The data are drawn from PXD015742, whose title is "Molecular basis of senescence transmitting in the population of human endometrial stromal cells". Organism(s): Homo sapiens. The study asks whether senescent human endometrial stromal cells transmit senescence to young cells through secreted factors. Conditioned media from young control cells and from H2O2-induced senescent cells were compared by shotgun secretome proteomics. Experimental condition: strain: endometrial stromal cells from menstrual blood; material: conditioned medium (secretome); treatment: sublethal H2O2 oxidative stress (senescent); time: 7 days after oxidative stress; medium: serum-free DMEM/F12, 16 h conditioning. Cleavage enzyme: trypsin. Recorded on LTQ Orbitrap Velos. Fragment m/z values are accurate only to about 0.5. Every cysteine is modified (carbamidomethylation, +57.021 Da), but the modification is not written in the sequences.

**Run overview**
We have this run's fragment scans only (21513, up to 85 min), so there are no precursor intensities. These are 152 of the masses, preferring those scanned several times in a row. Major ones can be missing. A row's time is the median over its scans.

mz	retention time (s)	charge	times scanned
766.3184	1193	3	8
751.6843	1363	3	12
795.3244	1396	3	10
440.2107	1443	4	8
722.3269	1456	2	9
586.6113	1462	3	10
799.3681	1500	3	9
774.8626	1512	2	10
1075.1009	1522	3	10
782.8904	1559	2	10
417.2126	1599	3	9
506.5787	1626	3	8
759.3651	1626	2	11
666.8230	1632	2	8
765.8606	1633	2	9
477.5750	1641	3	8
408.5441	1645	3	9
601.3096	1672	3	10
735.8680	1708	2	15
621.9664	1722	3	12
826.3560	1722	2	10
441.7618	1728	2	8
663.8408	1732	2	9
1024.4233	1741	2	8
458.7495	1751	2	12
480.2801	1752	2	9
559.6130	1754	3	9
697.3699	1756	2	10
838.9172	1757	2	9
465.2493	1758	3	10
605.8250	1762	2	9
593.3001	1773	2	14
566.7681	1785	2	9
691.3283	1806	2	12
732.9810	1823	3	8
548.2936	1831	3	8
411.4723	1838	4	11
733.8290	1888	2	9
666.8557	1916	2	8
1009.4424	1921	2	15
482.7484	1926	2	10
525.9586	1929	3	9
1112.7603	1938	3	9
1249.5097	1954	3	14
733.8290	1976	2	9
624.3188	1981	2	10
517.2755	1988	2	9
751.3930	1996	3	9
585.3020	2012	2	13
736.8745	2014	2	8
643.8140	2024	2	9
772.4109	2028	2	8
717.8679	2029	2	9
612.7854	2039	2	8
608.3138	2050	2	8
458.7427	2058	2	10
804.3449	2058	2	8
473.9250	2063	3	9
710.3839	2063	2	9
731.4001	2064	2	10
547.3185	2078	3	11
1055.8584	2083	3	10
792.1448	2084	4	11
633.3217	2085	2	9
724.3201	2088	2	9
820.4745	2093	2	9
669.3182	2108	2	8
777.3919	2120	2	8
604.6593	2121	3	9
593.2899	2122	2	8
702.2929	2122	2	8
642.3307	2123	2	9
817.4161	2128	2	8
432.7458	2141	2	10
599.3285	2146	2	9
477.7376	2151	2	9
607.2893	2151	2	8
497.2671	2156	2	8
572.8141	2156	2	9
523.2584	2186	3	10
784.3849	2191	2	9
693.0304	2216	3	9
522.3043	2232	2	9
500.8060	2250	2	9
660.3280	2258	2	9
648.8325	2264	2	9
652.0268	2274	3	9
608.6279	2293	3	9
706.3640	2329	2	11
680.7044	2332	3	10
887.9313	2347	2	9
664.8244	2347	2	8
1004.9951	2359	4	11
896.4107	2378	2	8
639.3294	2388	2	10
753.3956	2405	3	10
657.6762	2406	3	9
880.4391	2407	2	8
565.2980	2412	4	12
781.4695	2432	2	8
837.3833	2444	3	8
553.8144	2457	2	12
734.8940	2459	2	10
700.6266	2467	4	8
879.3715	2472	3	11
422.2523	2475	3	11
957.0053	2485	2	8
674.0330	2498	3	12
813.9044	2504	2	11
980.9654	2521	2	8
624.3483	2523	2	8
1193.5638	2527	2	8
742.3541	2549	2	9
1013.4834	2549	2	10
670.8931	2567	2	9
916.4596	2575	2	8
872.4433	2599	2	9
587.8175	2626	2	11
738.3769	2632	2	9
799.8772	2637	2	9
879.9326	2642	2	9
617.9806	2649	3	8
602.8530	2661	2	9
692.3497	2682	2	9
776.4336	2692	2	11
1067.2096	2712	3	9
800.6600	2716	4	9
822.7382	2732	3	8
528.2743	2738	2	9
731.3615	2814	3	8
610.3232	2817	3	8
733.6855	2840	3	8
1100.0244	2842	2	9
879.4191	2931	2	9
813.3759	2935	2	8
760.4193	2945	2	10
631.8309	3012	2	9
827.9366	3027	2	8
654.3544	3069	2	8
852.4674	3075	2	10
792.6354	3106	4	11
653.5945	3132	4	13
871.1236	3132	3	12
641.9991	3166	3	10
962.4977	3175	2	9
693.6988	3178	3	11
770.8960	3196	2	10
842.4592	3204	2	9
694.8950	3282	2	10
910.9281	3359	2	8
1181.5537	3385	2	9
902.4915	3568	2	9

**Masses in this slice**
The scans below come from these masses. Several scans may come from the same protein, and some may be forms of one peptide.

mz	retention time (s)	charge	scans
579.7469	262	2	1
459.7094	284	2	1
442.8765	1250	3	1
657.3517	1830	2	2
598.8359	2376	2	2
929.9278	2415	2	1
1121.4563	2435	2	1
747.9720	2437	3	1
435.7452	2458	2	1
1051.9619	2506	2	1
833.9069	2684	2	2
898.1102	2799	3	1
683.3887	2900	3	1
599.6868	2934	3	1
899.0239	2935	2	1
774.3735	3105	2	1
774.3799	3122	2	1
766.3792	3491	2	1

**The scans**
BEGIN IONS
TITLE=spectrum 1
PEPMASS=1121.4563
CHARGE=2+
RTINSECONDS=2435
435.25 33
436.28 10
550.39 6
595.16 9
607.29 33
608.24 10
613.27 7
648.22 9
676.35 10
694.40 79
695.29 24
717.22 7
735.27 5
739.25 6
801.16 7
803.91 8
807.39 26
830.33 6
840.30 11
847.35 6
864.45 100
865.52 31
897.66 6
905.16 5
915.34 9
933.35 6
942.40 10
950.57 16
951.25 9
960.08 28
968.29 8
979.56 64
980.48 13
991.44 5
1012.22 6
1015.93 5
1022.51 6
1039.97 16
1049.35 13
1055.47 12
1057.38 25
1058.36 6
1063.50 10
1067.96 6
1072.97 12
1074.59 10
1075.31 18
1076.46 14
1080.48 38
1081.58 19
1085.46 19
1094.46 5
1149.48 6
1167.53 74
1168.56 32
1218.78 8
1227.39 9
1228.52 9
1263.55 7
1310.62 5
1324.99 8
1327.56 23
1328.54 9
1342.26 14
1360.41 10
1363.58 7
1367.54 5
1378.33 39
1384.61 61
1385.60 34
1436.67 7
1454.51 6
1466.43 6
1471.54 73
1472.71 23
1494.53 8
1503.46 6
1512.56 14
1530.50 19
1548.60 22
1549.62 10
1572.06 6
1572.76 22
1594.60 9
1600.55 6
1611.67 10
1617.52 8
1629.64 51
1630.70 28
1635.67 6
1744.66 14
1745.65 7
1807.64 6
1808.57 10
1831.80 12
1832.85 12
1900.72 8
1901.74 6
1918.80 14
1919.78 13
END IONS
Interpretation: YCSSDGTSGCSTDGLSGDFLR
Est. probability: 99%
Could also be: none
Protein: Semaphorin-5A (SEMA5A, Q13591)
Ion assignments: y3 435.25, y3 M+1 436.28, y4 550.39, b5-H2O 595.16, y5 607.29, y5 M+1 608.24, b5 613.27, y6-H2O 676.35, y6 694.40, y6 M+1 695.29, y7 807.39, a8 830.33, b8-H2O 840.30, y8-NH3 847.35, y8 864.45, y8 M+1 865.52, b9 915.34, y19++ 960.08, y9 979.56, y9 M+1 980.48, y20++ 1039.97, b10-H2O 1057.38, b10-H2O M+1 1058.36, y10-NH3 1063.50, b10 1075.31, b10 M+1 1076.46, y10 1080.48, y10 M+1 1081.58, y11-H2O 1149.48, y11 1167.53, y11 M+1 1168.56, b12 1263.55, y12-NH3 1310.62, y12 1327.56, y12 M+1 1328.54, b13-H2O 1360.41, y13-NH3 1367.54, b13 1378.33, y13 1384.61, y13 M+1 1385.60, y14-NH3 1454.51, y14 1471.54, y14 M+1 1472.71, b15-H2O 1530.50, b15 1548.60, b15 M+1 1549.62, y15 1572.76, y16-H2O 1611.67, b16-H2O 1617.52, y16 1629.64, y16 M+1 1630.70, b16 1635.67, y17 1744.66, y17 M+1 1745.65, b18 1807.64, y18 1831.80, y18 M+1 1832.85, y19-H2O 1900.72, y19 1918.80, y19 M+1 1919.78

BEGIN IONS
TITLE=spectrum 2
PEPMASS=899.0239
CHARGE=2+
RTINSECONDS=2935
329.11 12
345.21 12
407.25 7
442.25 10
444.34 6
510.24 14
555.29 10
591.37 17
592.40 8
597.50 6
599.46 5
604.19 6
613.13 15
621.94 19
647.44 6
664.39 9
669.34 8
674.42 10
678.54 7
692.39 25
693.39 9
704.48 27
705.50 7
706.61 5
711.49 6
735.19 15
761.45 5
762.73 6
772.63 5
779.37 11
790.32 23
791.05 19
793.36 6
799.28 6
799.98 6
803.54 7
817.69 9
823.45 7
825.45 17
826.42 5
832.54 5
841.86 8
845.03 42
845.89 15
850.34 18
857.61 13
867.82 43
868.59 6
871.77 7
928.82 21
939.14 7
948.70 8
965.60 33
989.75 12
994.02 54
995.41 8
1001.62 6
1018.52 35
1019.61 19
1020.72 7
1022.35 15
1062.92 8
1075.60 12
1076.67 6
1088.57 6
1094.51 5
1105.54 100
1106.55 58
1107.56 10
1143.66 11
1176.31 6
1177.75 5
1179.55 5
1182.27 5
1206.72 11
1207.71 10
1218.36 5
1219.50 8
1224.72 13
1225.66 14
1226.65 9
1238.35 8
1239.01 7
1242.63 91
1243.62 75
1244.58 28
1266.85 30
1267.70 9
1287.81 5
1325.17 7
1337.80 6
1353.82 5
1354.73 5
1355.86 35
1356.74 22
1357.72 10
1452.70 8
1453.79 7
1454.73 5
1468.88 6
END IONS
Interpretation: SLQILHSQSVLFVGLR
Est. probability: 99%
Could also be: none
Protein: Semaphorin-5A (SEMA5A, Q13591)
Ion assignments: b3 329.11, y3 345.21, b4 442.25, y4 444.34, b5 555.29, y5 591.37, y5 M+1 592.40, y11++ 621.94, a6 664.39, b6-H2O 674.42, y12++ 678.54, b6 692.39, b6 M+1 693.39, y6 704.48, y6 M+1 705.50, y13++ 735.19, b7-H2O 761.45, b7 779.37, y7 803.54, y9-NH3 1001.62, y9 1018.52, y9 M+1 1019.61, b10-H2O 1075.60, y10-NH3 1088.57, y10 1105.54, y10 M+1 1106.55, b11 1206.72, b11 M+1 1207.71, y11-H2O 1224.72, y11-NH3 1225.66, y11-NH3 M+1 1226.65, y11 1242.63, y11 M+1 1243.62, y12-H2O 1337.80, b12 1353.82, b12 M+1 1354.73, y12 1355.86, y12 M+1 1356.74, b13 1452.70, b13 M+1 1453.79, y13 1468.88

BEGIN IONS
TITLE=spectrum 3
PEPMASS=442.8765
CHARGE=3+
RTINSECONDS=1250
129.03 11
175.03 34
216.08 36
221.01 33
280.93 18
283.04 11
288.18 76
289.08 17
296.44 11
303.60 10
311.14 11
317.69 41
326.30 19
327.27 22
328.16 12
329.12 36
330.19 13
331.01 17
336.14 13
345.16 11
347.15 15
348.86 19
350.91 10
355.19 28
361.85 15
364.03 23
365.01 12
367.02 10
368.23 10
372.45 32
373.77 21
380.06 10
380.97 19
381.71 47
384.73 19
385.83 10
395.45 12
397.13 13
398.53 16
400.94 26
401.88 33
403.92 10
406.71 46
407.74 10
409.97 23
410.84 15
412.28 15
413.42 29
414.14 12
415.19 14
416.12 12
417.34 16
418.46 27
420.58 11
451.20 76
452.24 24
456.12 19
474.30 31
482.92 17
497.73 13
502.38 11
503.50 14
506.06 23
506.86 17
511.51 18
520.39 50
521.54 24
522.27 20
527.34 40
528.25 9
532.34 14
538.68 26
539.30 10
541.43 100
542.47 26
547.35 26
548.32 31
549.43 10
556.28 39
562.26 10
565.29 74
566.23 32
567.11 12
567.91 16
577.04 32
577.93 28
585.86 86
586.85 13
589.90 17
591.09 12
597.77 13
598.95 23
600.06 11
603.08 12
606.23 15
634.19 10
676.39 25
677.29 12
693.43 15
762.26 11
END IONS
Interpretation: SKEECQNYIR
Est. probability: 99%
Could also be: none
Protein: Semaphorin-5A (SEMA5A, Q13591)
Ion assignments: y1 175.03, b2 216.08, y2 288.18, b5++ 317.69, b3 345.16, y5++ 347.15, b6++ 381.71, y3 451.20, y3 M+1 452.24, b4 474.30, b8++ 520.39, y8++ 556.28, y4 565.29, y4 M+1 566.23, b9++ 577.04, b5 634.19, y5 693.43, b6 762.26

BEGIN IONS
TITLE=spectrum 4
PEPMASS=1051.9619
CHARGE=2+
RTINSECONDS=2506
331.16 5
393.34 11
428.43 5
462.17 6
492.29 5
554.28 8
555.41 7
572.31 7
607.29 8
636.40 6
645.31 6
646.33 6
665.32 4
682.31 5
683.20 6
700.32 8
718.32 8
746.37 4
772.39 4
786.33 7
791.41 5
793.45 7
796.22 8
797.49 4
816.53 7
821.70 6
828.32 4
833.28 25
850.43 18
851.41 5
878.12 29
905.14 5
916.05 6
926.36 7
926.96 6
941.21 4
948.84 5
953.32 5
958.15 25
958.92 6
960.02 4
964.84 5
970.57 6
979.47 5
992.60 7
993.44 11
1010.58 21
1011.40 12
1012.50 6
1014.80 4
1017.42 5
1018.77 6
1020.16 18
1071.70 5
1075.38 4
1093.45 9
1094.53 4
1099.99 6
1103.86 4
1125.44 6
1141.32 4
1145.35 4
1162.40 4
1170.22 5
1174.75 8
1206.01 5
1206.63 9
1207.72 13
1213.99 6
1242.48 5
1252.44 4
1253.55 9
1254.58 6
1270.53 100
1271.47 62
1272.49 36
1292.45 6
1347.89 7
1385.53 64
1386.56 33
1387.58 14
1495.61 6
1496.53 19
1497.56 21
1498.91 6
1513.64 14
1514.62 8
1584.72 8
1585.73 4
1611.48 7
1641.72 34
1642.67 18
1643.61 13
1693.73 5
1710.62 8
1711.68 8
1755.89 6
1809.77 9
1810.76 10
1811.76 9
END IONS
Interpretation: STCIGAQDPYCGWDVVM[Oxidation]K
Est. probability: 90%
Could also be: none
Protein: Semaphorin-5A (SEMA5A, Q13591)
Ion assignments: b3-H2O 331.16, y3 393.34, b4 462.17, y4 492.29, b6-H2O 572.31, y5 607.29, b7-H2O 700.32, b7 718.32, y6 793.45, b8 833.28, y7 850.43, y7 M+1 851.41, y15++ 878.12, y16++ 958.15, y8-NH3 993.44, y8 1010.58, y8 M+1 1011.40, b10-H2O 1075.38, b10 1093.45, b10 M+1 1094.53, y10-H2O 1252.44, b11 or y10-NH3 1253.55, y10 1270.53, y10 M+1 1271.47, b12-H2O 1292.45, y11 1385.53, y11 M+1 1386.56, y12-H2O 1495.61, b13 1496.53, b13 M+1 1497.56, y12 1513.64, y12 M+1 1514.62, y13 1584.72, y13 M+1 1585.73, b14 1611.48, y14 1641.72, y14 M+1 1642.67, b15-NH3 1693.73, b15 1710.62, b15 M+1 1711.68, b16 1809.77, b16 M+1 1810.76

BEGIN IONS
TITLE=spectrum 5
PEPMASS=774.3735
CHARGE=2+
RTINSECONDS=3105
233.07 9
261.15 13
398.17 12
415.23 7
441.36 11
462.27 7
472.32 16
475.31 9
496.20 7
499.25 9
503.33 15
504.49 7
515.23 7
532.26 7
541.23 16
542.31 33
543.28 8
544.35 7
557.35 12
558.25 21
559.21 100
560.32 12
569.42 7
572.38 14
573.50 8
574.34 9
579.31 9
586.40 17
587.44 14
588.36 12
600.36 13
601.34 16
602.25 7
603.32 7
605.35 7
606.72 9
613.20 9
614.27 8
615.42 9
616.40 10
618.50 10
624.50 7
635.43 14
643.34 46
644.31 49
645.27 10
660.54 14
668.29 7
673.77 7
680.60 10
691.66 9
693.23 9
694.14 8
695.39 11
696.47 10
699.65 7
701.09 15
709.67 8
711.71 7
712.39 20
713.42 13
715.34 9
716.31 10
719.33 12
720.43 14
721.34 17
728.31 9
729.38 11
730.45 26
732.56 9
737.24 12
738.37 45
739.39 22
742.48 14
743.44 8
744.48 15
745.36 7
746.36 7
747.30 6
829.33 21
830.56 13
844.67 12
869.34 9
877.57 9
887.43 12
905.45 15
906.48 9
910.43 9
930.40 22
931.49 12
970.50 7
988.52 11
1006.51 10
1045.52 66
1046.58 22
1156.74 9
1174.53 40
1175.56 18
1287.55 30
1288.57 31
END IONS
Interpretation: FLLEDTWTTFM[Oxidation]K
Est. probability: 99%
Could also be: none
Protein: Semaphorin-5A (SEMA5A, Q13591) (or a close relative)
Ion assignments: b2 261.15, y6++ 415.23, y3 441.36, a4 475.31, b4 503.33, b4 M+1 504.49, y4 542.31, y4 M+1 543.28, b5-H2O 600.36, y5 643.34, y10++ 644.31, y11++ 701.09, b6 719.33, y6 829.33, b7-H2O 887.43, b7 905.45, b7 M+1 906.48, y7 930.40, y7 M+1 931.49, b8-H2O 988.52, b8 1006.51, y8 1045.52, y8 M+1 1046.58, y9 1174.53, y9 M+1 1175.56, y10 1287.55

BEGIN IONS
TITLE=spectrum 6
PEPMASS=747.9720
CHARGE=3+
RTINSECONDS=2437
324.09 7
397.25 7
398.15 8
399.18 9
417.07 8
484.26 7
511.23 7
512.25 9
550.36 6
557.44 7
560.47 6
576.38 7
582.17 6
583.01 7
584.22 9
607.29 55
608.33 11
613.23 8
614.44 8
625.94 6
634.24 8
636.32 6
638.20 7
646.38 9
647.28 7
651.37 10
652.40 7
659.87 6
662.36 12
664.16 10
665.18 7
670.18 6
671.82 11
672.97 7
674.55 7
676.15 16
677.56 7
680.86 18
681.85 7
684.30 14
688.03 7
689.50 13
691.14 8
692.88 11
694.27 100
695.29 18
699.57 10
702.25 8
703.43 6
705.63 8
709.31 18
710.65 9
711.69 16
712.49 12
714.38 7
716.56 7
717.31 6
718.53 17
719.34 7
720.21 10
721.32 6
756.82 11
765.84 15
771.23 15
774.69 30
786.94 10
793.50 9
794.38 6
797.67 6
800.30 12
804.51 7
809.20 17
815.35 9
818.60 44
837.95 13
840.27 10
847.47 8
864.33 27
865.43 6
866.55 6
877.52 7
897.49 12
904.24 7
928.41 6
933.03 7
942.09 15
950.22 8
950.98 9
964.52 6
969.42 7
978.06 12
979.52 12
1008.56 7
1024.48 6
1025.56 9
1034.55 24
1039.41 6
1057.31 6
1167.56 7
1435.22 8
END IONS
Same neutral mass as scan 1, in a different charge state and at about the same time. Shared peaks include scan 1's b5, y4, y5, y6, y8, y9 and y11.
Interpretation: YCSSDGTSGCSTDGLSGDFLR
Est. probability: 99%
Could also be: none
Protein: Semaphorin-5A (SEMA5A, Q13591)
Ion assignments: b2 324.09, y4 550.36, y11++ 584.22, y5 607.29, y5 M+1 608.33, b5 613.23, y12++ 664.16, b6 670.18, b13-H2O++ 680.86, y13++ 692.88, y6 694.27, y6 M+1 695.29, b14-H2O++ 709.31, b14++ 718.53, b15-H2O++ 765.84, b7 771.23, b15++ 774.69, y15++ 786.94, y16++ 815.35, b16++ 818.60, b17-H2O++ 837.95, b8-H2O 840.27, y8 864.33, y8 M+1 865.43, b18++ 904.24, y19-H2O++ 950.98, b19++ 978.06, y9 979.52, b20-H2O++ 1025.56, b20++ 1034.55, b10-H2O 1057.31, y11 1167.56

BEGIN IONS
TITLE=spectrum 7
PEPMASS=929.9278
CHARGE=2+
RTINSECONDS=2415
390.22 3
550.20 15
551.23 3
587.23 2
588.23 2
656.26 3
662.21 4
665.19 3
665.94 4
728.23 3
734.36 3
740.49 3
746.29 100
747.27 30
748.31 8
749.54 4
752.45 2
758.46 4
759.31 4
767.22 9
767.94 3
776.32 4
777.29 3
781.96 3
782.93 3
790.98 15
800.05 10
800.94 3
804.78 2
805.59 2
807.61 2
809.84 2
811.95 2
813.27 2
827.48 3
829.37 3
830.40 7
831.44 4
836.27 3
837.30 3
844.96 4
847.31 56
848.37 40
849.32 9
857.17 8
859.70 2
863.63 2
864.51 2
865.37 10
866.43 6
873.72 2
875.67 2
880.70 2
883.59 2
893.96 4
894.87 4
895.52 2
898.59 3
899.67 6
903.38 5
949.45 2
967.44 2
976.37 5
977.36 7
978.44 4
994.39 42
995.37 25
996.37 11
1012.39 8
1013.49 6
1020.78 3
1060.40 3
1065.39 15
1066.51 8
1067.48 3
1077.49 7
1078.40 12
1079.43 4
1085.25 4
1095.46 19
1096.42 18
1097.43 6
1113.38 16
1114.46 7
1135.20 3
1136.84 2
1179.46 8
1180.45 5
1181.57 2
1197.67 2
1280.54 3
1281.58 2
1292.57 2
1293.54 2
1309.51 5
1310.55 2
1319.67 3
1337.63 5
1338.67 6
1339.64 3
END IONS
Interpretation: LFTCGTNAFTPVCTNR
Est. probability: 99%
Could also be: none
Protein: Semaphorin-5A (SEMA5A, Q13591)
Ion assignments: y3 390.22, y4 550.20, b6-H2O 662.21, y6-H2O 728.23, y6 746.29, y6 M+1 747.27, b7-H2O 776.32, y14-H2O++ 790.98, y14++ 800.05, y7 847.31, b8 865.37, b8 M+1 866.43, y8-H2O 976.37, y8-NH3 977.36, y8-NH3 M+1 978.44, y8 994.39, b9 1012.39, b9 M+1 1013.49, y9 1065.39, y9 M+1 1066.51, b10-H2O 1095.46, b10 1113.38, b10 M+1 1114.46, y10 1179.46, y10 M+1 1180.45, y11 1280.54, b12-NH3 1292.57, b12 1309.51, b12 M+1 1310.55, y12 1337.63

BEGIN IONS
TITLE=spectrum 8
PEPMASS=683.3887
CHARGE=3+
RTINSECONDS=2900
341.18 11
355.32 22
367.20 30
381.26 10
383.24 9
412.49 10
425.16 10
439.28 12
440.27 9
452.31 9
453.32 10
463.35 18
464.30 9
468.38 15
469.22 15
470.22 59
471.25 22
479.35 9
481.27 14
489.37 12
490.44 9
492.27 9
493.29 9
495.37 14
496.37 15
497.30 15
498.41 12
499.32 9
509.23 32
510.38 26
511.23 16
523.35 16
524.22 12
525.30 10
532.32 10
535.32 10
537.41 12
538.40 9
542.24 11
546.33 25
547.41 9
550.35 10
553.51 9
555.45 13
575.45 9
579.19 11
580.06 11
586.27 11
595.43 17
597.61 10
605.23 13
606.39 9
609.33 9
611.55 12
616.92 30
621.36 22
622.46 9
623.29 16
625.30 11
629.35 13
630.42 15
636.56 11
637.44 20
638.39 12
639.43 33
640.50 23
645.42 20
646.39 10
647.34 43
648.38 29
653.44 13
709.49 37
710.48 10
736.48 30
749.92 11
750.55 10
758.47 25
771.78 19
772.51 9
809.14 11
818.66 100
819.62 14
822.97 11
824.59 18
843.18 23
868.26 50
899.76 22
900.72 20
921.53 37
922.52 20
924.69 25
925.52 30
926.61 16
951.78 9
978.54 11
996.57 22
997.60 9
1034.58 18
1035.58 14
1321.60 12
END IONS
Interpretation: EALVHIIYLATDYGTIKK
Est. probability: 99%
Could also be: none
Protein: Semaphorin-5A (SEMA5A, Q13591)
Ion assignments: b8++ 470.22, y4 489.37, b5-H2O 532.32, y5 546.33, y5 M+1 547.41, b5 550.35, y10++ 555.45, y16+++ 616.92, b6-H2O 645.42, b6-H2O M+1 646.39, y6 709.49, y6 M+1 710.48, y13++ 749.92, b7-H2O 758.47, y14++ 818.66, y7 824.59, y15++ 868.26, b8-H2O 921.53, b8-H2O M+1 922.52, y16++ 924.69, y8 925.52, y8 M+1 926.61, y9 996.57, y9 M+1 997.60

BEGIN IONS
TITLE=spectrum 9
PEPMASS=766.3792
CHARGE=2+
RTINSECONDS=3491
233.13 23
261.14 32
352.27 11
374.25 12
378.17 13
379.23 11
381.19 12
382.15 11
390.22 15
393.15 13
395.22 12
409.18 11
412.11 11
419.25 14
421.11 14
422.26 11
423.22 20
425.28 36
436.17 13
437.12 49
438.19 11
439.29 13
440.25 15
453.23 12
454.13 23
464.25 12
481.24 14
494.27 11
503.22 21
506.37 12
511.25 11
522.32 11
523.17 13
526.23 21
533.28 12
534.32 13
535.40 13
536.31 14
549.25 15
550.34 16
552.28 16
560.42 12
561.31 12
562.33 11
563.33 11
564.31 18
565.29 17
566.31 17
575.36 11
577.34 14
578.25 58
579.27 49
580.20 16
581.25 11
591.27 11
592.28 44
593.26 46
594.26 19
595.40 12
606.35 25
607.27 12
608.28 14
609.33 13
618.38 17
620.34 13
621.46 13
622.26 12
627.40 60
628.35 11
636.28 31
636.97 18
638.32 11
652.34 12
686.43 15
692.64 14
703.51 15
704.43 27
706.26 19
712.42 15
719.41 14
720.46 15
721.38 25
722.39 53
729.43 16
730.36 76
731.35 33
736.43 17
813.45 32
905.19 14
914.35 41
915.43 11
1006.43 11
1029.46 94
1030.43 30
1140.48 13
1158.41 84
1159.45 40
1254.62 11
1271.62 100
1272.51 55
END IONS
Relative to scan 5, this peptide measures about 15.99 Da lighter. Recurring here: scan 5's b2, b4, b6 and b8. Shifted by that mass: that scan's y3 to 425.28, y4 to 526.23, y5 to 627.40, y6 to 813.45, y7 to 914.35.
Interpretation: FLLEDTWTTFMK
Est. probability: 99%
Could also be: none
Protein: Semaphorin-5A (SEMA5A, Q13591) (or a close relative)
Ion assignments: a2 233.13, b2 261.14, b3 374.25, y3 425.28, b4 503.22, y4 526.23, b5 618.38, y5 627.40, y5 M+1 628.35, y10++ 636.28, b6 719.41, y6 813.45, y7 914.35, y7 M+1 915.43, b8 1006.43, y8 1029.46, y8 M+1 1030.43, y9 1158.41, y9 M+1 1159.45, b10 1254.62, y10 1271.62, y10 M+1 1272.51

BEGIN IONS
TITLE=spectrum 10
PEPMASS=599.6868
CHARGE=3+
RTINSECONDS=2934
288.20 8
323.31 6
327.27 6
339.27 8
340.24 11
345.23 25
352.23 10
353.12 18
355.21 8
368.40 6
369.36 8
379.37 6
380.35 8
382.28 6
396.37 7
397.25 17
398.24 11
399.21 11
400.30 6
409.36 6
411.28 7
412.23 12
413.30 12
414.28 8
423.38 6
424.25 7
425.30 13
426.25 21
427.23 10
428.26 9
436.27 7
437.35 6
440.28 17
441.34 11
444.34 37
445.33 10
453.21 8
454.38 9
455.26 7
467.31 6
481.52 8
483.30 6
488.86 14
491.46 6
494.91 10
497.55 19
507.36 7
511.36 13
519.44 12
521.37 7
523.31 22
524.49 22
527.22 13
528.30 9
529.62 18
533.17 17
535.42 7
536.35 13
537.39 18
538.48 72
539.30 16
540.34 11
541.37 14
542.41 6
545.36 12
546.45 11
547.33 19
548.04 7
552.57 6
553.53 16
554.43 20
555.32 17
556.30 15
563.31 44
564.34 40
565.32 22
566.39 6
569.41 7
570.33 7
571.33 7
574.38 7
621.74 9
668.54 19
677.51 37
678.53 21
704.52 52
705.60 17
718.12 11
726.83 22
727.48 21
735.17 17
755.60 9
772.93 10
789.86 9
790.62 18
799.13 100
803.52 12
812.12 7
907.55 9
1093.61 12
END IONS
The same neutral mass as scan 2, at another charge and at about the same time. The peaks in common include that scan's y3, y4, y6, y7 and y13++.
Interpretation: SLQILHSQSVLFVGLR
Est. probability: 99%
Could also be: none
Protein: Semaphorin-5A (SEMA5A, Q13591)
Ion assignments: y2 288.20, y3-H2O 327.27, y3 345.23, b4-H2O 424.25, b4-NH3 425.30, y4 444.34, y4 M+1 445.33, b8++ 454.38, b5-H2O 537.39, b10-H2O++ or b5-NH3 538.48, b10++ 547.33, y10++ 553.53, y5-NH3 574.38, b12++ 677.51, y6 704.52, y6 M+1 705.60, y13++ 735.17, b14++ 755.60, y14++ 799.13, y7 803.52, b15++ 812.12, b8 907.55, b10 1093.61

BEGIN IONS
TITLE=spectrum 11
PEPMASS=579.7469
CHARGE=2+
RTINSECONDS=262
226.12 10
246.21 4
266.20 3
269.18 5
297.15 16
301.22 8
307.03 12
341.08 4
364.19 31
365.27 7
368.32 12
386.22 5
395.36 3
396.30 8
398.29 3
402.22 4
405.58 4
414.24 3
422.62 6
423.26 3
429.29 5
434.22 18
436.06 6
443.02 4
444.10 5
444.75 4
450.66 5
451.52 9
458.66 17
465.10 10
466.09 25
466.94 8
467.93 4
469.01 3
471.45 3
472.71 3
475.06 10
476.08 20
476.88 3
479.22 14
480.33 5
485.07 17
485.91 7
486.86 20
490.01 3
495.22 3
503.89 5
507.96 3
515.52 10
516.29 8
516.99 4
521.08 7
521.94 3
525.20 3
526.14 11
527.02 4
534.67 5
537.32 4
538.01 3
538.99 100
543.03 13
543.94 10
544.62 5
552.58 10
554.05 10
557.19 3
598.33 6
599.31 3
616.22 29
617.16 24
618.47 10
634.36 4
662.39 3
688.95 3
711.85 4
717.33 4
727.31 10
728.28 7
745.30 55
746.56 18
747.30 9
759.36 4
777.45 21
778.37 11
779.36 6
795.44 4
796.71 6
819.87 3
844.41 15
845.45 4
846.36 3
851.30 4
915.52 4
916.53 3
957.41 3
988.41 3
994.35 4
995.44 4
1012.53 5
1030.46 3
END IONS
Interpretation: ENAVEHDCGK
Est. probability: 99%
Could also be: none
Protein: Semaphorin-5A (SEMA5A, Q13591)
Ion assignments: b2-H2O 226.12, b3-H2O 297.15, y3 364.19, y3 M+1 365.27, a4 386.22, b4 414.24, y4 479.22, y4 M+1 480.33, y9++ 515.52, b5-H2O 525.20, b5-NH3 526.14, b5-NH3 M+1 527.02, y5-H2O 598.33, y5 616.22, b6-H2O 662.39, y6-H2O 727.31, y6 745.30, y7 844.41, y7 M+1 845.45, b9-H2O 994.35, b9-NH3 995.44

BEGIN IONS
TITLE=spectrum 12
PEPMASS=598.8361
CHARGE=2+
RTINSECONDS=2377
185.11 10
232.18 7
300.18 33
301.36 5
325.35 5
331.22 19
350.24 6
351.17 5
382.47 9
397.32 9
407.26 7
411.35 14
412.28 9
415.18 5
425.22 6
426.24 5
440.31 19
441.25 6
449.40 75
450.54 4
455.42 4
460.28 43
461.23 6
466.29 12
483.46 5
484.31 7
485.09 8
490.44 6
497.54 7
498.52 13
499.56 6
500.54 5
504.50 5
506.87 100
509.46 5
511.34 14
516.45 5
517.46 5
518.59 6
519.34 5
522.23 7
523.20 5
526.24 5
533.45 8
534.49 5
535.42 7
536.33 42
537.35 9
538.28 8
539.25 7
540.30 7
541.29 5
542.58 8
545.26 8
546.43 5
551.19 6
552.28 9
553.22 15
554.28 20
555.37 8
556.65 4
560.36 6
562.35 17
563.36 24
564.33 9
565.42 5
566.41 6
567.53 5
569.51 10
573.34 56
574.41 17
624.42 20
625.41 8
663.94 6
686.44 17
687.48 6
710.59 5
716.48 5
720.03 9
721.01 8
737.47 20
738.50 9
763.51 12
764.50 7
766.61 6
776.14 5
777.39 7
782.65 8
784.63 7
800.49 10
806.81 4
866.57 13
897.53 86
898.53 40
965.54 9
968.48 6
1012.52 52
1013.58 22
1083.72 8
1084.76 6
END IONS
Interpretation: LADPNLLEVGR
Est. probability: 99%
Could also be: none
Protein: Semaphorin-5A (SEMA5A, Q13591)
Ion assignments: b2 185.11, y2 232.18, b3 300.18, y3 331.22, b4 397.32, y8++ 449.40, y4 460.28, y4 M+1 461.23, y9++ 506.87, b5 511.34, y5 573.34, y5 M+1 574.41, b6 624.42, b6 M+1 625.41, y6 686.44, y6 M+1 687.48, b7 737.47, b7 M+1 738.50, y7 800.49, b8 866.57, y8 897.53, y8 M+1 898.53, b9 965.54, y9 1012.52, y9 M+1 1013.58

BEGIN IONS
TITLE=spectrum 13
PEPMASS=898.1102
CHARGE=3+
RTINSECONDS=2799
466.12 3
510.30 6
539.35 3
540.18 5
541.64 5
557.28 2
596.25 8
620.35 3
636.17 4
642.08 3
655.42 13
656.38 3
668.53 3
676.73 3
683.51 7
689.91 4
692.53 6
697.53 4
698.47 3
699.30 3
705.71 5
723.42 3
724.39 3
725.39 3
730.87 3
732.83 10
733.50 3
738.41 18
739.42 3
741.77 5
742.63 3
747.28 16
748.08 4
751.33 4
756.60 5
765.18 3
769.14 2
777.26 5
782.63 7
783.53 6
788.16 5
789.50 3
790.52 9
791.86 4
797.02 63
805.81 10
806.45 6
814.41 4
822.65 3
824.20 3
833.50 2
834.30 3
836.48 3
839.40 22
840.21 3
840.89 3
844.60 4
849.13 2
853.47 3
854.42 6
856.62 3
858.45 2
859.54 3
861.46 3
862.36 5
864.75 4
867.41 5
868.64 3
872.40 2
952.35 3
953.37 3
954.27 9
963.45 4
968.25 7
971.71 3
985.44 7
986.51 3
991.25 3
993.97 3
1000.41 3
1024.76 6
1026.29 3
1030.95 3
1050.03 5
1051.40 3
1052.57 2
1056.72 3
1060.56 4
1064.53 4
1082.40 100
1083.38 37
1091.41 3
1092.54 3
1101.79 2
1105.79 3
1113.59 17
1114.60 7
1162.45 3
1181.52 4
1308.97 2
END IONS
Interpretation: FILM[Oxidation]HEVVQPVTTVPSFMEDNSR
Est. probability: 99%
Could also be: none
Protein: Semaphorin-5A (SEMA5A, Q13591)
Ion assignments: b11++ 655.42, y13-H2O++ 732.83, b13-H2O++ 747.28, y6 751.33, y14++ 790.52, b14-H2O++ 797.02, y9 1082.40, y9 M+1 1083.38, b9 1113.59, b9 M+1 1114.60, y10 1181.52

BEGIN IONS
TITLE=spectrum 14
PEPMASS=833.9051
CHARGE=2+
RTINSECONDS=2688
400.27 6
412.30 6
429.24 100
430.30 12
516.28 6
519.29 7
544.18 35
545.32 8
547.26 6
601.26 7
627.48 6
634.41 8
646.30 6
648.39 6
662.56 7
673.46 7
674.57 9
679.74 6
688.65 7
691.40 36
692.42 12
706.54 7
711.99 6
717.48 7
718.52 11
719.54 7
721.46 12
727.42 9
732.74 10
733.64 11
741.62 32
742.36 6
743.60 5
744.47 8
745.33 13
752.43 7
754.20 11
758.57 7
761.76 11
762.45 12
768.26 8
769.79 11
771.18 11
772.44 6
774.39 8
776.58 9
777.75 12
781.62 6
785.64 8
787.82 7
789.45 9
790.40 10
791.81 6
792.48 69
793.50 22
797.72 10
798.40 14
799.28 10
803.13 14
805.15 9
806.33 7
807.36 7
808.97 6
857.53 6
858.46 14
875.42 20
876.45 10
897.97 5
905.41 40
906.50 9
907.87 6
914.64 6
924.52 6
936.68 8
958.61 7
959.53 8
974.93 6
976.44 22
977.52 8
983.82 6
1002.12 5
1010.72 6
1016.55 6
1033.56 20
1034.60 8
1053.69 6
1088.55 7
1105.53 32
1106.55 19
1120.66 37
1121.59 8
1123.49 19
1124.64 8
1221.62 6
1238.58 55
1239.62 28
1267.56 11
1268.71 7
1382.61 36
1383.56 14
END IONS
Interpretation: NAVDFSQLTFDPGQK
Est. probability: 99%
Could also be: none
Protein: Semaphorin-5A (SEMA5A, Q13591)
Ion assignments: b4 400.27, y4-NH3 412.30, y4 429.24, y4 M+1 430.30, a5 519.29, y5 544.18, y5 M+1 545.32, b5 547.26, y6 691.40, y6 M+1 692.42, y13++ 741.62, b7-H2O 744.47, b7-NH3 745.33, b7 762.45, y7-H2O 774.39, y7 792.48, y7 M+1 793.50, b8-H2O 857.53, b8-NH3 858.46, b8 875.42, b8 M+1 876.45, y8 905.41, y8 M+1 906.50, b9-H2O 958.61, b9-NH3 959.53, b9 976.44, b9 M+1 977.52, y9-NH3 1016.55, y9 1033.56, y9 M+1 1034.60, b10-H2O 1105.53, y10 1120.66, y10 M+1 1121.59, b10 1123.49, b10 M+1 1124.64, b11-NH3 1221.62, b11 1238.58, b11 M+1 1239.62, y11 1267.56, y11 M+1 1268.71, y12 1382.61, y12 M+1 1383.56

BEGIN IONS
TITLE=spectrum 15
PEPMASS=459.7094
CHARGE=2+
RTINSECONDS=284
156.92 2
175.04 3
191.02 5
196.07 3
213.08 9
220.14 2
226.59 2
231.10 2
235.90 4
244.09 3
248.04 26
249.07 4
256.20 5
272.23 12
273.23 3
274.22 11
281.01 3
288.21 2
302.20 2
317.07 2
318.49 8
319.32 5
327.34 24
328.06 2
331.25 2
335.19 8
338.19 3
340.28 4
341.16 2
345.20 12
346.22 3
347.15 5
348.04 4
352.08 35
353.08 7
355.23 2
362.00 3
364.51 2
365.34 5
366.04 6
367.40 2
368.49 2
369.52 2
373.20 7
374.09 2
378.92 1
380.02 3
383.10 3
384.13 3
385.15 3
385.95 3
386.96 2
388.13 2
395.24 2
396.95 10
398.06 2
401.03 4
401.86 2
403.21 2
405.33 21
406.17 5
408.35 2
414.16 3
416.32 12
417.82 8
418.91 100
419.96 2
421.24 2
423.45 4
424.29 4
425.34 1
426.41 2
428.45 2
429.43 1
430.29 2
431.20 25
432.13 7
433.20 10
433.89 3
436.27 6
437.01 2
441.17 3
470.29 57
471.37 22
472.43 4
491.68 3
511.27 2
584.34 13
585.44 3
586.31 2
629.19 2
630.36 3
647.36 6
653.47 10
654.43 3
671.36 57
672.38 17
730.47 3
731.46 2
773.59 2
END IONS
Interpretation: SCSNPTPR
Est. probability: 99%
Could also be: none
Protein: Semaphorin-5A (SEMA5A, Q13591)
Ion assignments: a2 220.14, b2 248.04, y2 272.23, y6-H2O++ 327.34, b3 335.19, y3-H2O 355.23, y3 373.20, y3 M+1 374.09, y7++ 416.32, b4-H2O 431.20, y4 470.29, y4 M+1 471.37, y5 584.34, y5 M+1 585.44, b6 647.36, y6 671.36, y6 M+1 672.38

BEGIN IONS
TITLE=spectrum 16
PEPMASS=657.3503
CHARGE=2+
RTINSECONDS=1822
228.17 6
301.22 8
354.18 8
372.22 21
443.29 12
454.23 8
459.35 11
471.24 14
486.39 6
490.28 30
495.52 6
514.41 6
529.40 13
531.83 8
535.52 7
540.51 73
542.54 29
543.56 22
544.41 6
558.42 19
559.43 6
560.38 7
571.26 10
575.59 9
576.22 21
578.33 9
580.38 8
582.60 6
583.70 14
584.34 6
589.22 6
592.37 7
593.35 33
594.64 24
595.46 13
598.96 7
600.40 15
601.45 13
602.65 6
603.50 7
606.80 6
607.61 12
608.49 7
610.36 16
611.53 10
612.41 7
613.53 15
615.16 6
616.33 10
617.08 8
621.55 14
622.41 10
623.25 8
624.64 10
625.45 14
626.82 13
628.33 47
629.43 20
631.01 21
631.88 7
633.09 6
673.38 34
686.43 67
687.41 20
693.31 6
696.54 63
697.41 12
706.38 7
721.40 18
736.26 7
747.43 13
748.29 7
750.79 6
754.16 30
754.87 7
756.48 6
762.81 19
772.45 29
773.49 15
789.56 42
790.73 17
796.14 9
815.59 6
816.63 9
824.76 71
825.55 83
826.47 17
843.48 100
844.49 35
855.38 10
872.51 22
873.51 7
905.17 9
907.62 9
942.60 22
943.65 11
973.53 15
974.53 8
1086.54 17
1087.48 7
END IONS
Interpretation: FSHVAVDVVQGR
Est. probability: 99%
Could also be: none
Protein: Semaphorin-5A (SEMA5A, Q13591)
Ion assignments: b3-H2O 354.18, b3 372.22, a4 443.29, y4 459.35, b4 471.24, a5 514.41, y10++ 540.51, y5 558.42, y5 M+1 559.43, y6 673.38, b7 756.48, y7 772.45, y7 M+1 773.49, y8 843.48, y8 M+1 844.49, y9 942.60, y9 M+1 943.65

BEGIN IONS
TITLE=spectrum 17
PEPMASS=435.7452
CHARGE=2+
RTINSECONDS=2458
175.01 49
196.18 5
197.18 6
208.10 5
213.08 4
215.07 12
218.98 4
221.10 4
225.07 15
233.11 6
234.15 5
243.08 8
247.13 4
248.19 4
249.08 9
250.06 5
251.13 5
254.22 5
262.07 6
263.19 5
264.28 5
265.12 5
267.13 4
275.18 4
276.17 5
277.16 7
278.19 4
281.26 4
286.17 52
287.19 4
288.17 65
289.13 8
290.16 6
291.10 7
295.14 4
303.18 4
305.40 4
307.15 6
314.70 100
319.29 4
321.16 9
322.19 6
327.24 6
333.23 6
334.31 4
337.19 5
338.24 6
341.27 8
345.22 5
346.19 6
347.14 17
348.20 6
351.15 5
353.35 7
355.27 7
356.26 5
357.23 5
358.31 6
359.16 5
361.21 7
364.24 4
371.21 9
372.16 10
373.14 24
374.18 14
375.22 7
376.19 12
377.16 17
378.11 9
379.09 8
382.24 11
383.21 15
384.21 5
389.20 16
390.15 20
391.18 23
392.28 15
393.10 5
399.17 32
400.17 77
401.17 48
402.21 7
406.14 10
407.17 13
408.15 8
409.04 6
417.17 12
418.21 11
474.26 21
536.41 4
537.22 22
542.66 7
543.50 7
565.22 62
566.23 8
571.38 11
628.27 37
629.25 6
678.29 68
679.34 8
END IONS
Interpretation: EIGPWLR
Est. probability: 99%
Could also be: none
Protein: Semaphorin-5A (SEMA5A, Q13591)
Ion assignments: y1 175.01, a2 215.07, b2-H2O 225.07, b2 243.08, y4++ 286.17, y2 288.17, y5++ 314.70, y6++ 371.21, y3 474.26, b5-H2O 565.22, b5-H2O M+1 566.23, y4 571.38, y5 628.27, y5 M+1 629.25, b6-H2O 678.29, b6-H2O M+1 679.34

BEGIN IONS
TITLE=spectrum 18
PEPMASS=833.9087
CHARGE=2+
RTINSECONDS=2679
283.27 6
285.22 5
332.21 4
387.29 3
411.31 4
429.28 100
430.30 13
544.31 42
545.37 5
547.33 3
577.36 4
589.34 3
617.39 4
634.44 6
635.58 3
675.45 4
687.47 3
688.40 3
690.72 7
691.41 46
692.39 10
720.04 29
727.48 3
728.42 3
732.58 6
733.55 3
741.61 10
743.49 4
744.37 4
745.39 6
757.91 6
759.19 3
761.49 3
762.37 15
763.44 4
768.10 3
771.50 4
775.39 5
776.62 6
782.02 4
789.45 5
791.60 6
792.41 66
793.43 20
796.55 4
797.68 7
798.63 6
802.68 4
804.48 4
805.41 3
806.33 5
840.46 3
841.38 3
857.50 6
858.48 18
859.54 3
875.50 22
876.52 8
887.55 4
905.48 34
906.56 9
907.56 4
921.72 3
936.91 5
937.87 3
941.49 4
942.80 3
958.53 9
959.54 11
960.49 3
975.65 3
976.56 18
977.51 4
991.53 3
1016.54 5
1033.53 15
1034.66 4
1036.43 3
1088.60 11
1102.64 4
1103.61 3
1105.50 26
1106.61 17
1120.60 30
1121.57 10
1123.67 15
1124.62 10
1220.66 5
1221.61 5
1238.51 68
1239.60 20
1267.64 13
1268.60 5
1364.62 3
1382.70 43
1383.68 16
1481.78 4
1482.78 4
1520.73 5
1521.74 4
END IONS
Same precursor as scan 14 and at about the same time. Shared peaks include scan 14's y6, y7, y8, y9, y10, y11, y12 and y13++.
Interpretation: NAVDFSQLTFDPGQK
Est. probability: 99%
Could also be: none
Protein: Semaphorin-5A (SEMA5A, Q13591)
Ion assignments: b3 285.22, y3 332.21, y4-H2O 411.31, y4 429.28, y4 M+1 430.30, y5 544.31, y5 M+1 545.37, b5 547.33, b6-NH3 617.39, y6 691.41, y6 M+1 692.39, y13++ 741.61, b7-NH3 745.39, b7 762.37, b7 M+1 763.44, y7-NH3 775.39, y7 792.41, y7 M+1 793.43, b8-H2O 857.50, b8-NH3 858.48, b8-NH3 M+1 859.54, b8 875.50, b8 M+1 876.52, y8-H2O 887.55, y8 905.48, y8 M+1 906.56, b9-H2O 958.53, b9-NH3 959.54, b9-NH3 M+1 960.49, b9 976.56, b9 M+1 977.51, y9-NH3 1016.54, y9 1033.53, y9 M+1 1034.66, y10-H2O 1102.64, b10-H2O 1105.50, b10-H2O M+1 1106.61, y10 1120.60, y10 M+1 1121.57, b10 1123.67, b10 M+1 1124.62, b11-H2O 1220.66, b11 1238.51, b11 M+1 1239.60, y11 1267.64, y11 M+1 1268.60, y12 1382.70, y12 M+1 1383.68, y13 1481.78, y13 M+1 1482.78, b14 1520.73, b14 M+1 1521.74

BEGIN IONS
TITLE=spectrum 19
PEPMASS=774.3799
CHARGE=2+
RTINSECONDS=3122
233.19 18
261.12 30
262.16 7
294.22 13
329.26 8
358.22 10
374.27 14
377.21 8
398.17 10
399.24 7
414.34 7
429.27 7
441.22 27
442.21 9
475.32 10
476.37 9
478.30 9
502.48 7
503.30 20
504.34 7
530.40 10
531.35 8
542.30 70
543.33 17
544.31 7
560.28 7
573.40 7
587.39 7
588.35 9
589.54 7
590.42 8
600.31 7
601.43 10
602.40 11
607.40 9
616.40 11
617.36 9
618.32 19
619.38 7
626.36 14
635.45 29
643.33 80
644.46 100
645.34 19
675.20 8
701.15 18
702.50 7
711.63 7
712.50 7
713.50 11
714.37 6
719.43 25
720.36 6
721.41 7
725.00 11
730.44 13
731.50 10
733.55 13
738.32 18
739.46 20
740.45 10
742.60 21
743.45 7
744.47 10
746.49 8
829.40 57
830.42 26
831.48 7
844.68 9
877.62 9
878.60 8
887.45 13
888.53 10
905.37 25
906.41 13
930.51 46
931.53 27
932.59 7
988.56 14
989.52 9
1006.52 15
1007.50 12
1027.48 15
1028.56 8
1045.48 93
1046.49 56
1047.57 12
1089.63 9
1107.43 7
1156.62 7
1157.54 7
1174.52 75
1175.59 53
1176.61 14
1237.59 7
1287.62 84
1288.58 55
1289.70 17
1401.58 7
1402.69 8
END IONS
Same precursor as scan 5 and at about the same time. The peaks in common include that scan's y5, y6, y7, y8, y9, y10, y10++ and y11++.
Interpretation: FLLEDTWTTFM[Oxidation]K
Est. probability: 99%
Could also be: none
Protein: Semaphorin-5A (SEMA5A, Q13591) (or a close relative)
Ion assignments: a2 233.19, b2 261.12, y2 294.22, b3 374.27, y3 441.22, y3 M+1 442.21, a4 475.32, b4 503.30, b4 M+1 504.34, y4 542.30, y4 M+1 543.33, a5 590.42, b5-H2O 600.31, b5 618.32, b5 M+1 619.38, y5 643.33, y10++ 644.46, y11++ 701.15, b6 719.43, b6 M+1 720.36, y6 829.40, y6 M+1 830.42, b7-H2O 887.45, b7 905.37, b7 M+1 906.41, y7 930.51, y7 M+1 931.53, b8-H2O 988.56, b8-H2O M+1 989.52, b8 1006.52, b8 M+1 1007.50, y8-H2O 1027.48, y8-H2O M+1 1028.56, y8 1045.48, y8 M+1 1046.49, b9-H2O 1089.63, b9 1107.43, y9-H2O 1156.62, y9 1174.52, y9 M+1 1175.59, b10-NH3 1237.59, y10 1287.62, y10 M+1 1288.58, b11 1401.58, b11 M+1 1402.69

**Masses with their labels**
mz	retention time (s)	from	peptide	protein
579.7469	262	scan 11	ENAVEHDCGK	SEMA5A
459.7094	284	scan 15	SCSNPTPR	SEMA5A
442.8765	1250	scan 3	SKEECQNYIR	SEMA5A
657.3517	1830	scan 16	FSHVAVDVVQGR	SEMA5A
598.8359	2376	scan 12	LADPNLLEVGR	SEMA5A
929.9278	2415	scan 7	LFTCGTNAFTPVCTNR	SEMA5A
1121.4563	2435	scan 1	YCSSDGTSGCSTDGLSGDFLR	SEMA5A
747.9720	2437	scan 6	YCSSDGTSGCSTDGLSGDFLR	SEMA5A
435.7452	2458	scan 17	EIGPWLR	SEMA5A
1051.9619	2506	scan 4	STCIGAQDPYCGWDVVM[Oxidation]K	SEMA5A
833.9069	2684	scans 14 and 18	NAVDFSQLTFDPGQK	SEMA5A
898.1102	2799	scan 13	FILM[Oxidation]HEVVQPVTTVPSFMEDNSR	SEMA5A
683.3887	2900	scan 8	EALVHIIYLATDYGTIKK	SEMA5A
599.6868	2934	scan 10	SLQILHSQSVLFVGLR	SEMA5A
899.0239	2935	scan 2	SLQILHSQSVLFVGLR	SEMA5A
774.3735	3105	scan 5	FLLEDTWTTFM[Oxidation]K	SEMA5A (or a close relative)
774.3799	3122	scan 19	FLLEDTWTTFM[Oxidation]K	SEMA5A (or a close relative)
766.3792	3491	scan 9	FLLEDTWTTFMK	SEMA5A (or a close relative)

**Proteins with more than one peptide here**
- Scans 1, 2, 3, 4, 5, 6, 7, 8, 9, 10, 11, 12, 13, 14, 15, 16, 17, 18 and 19: 14 peptides of Semaphorin-5A (SEMA5A, Q13591). These scans cover residues 42-48, 54-68, 110-119, 128-143, 235-244, 262-273, 379-431, 461-476, 494-511, 621-628, 737-747 and 754-774 of its 1074 residues. 1 of the peptides could also come from a close relative.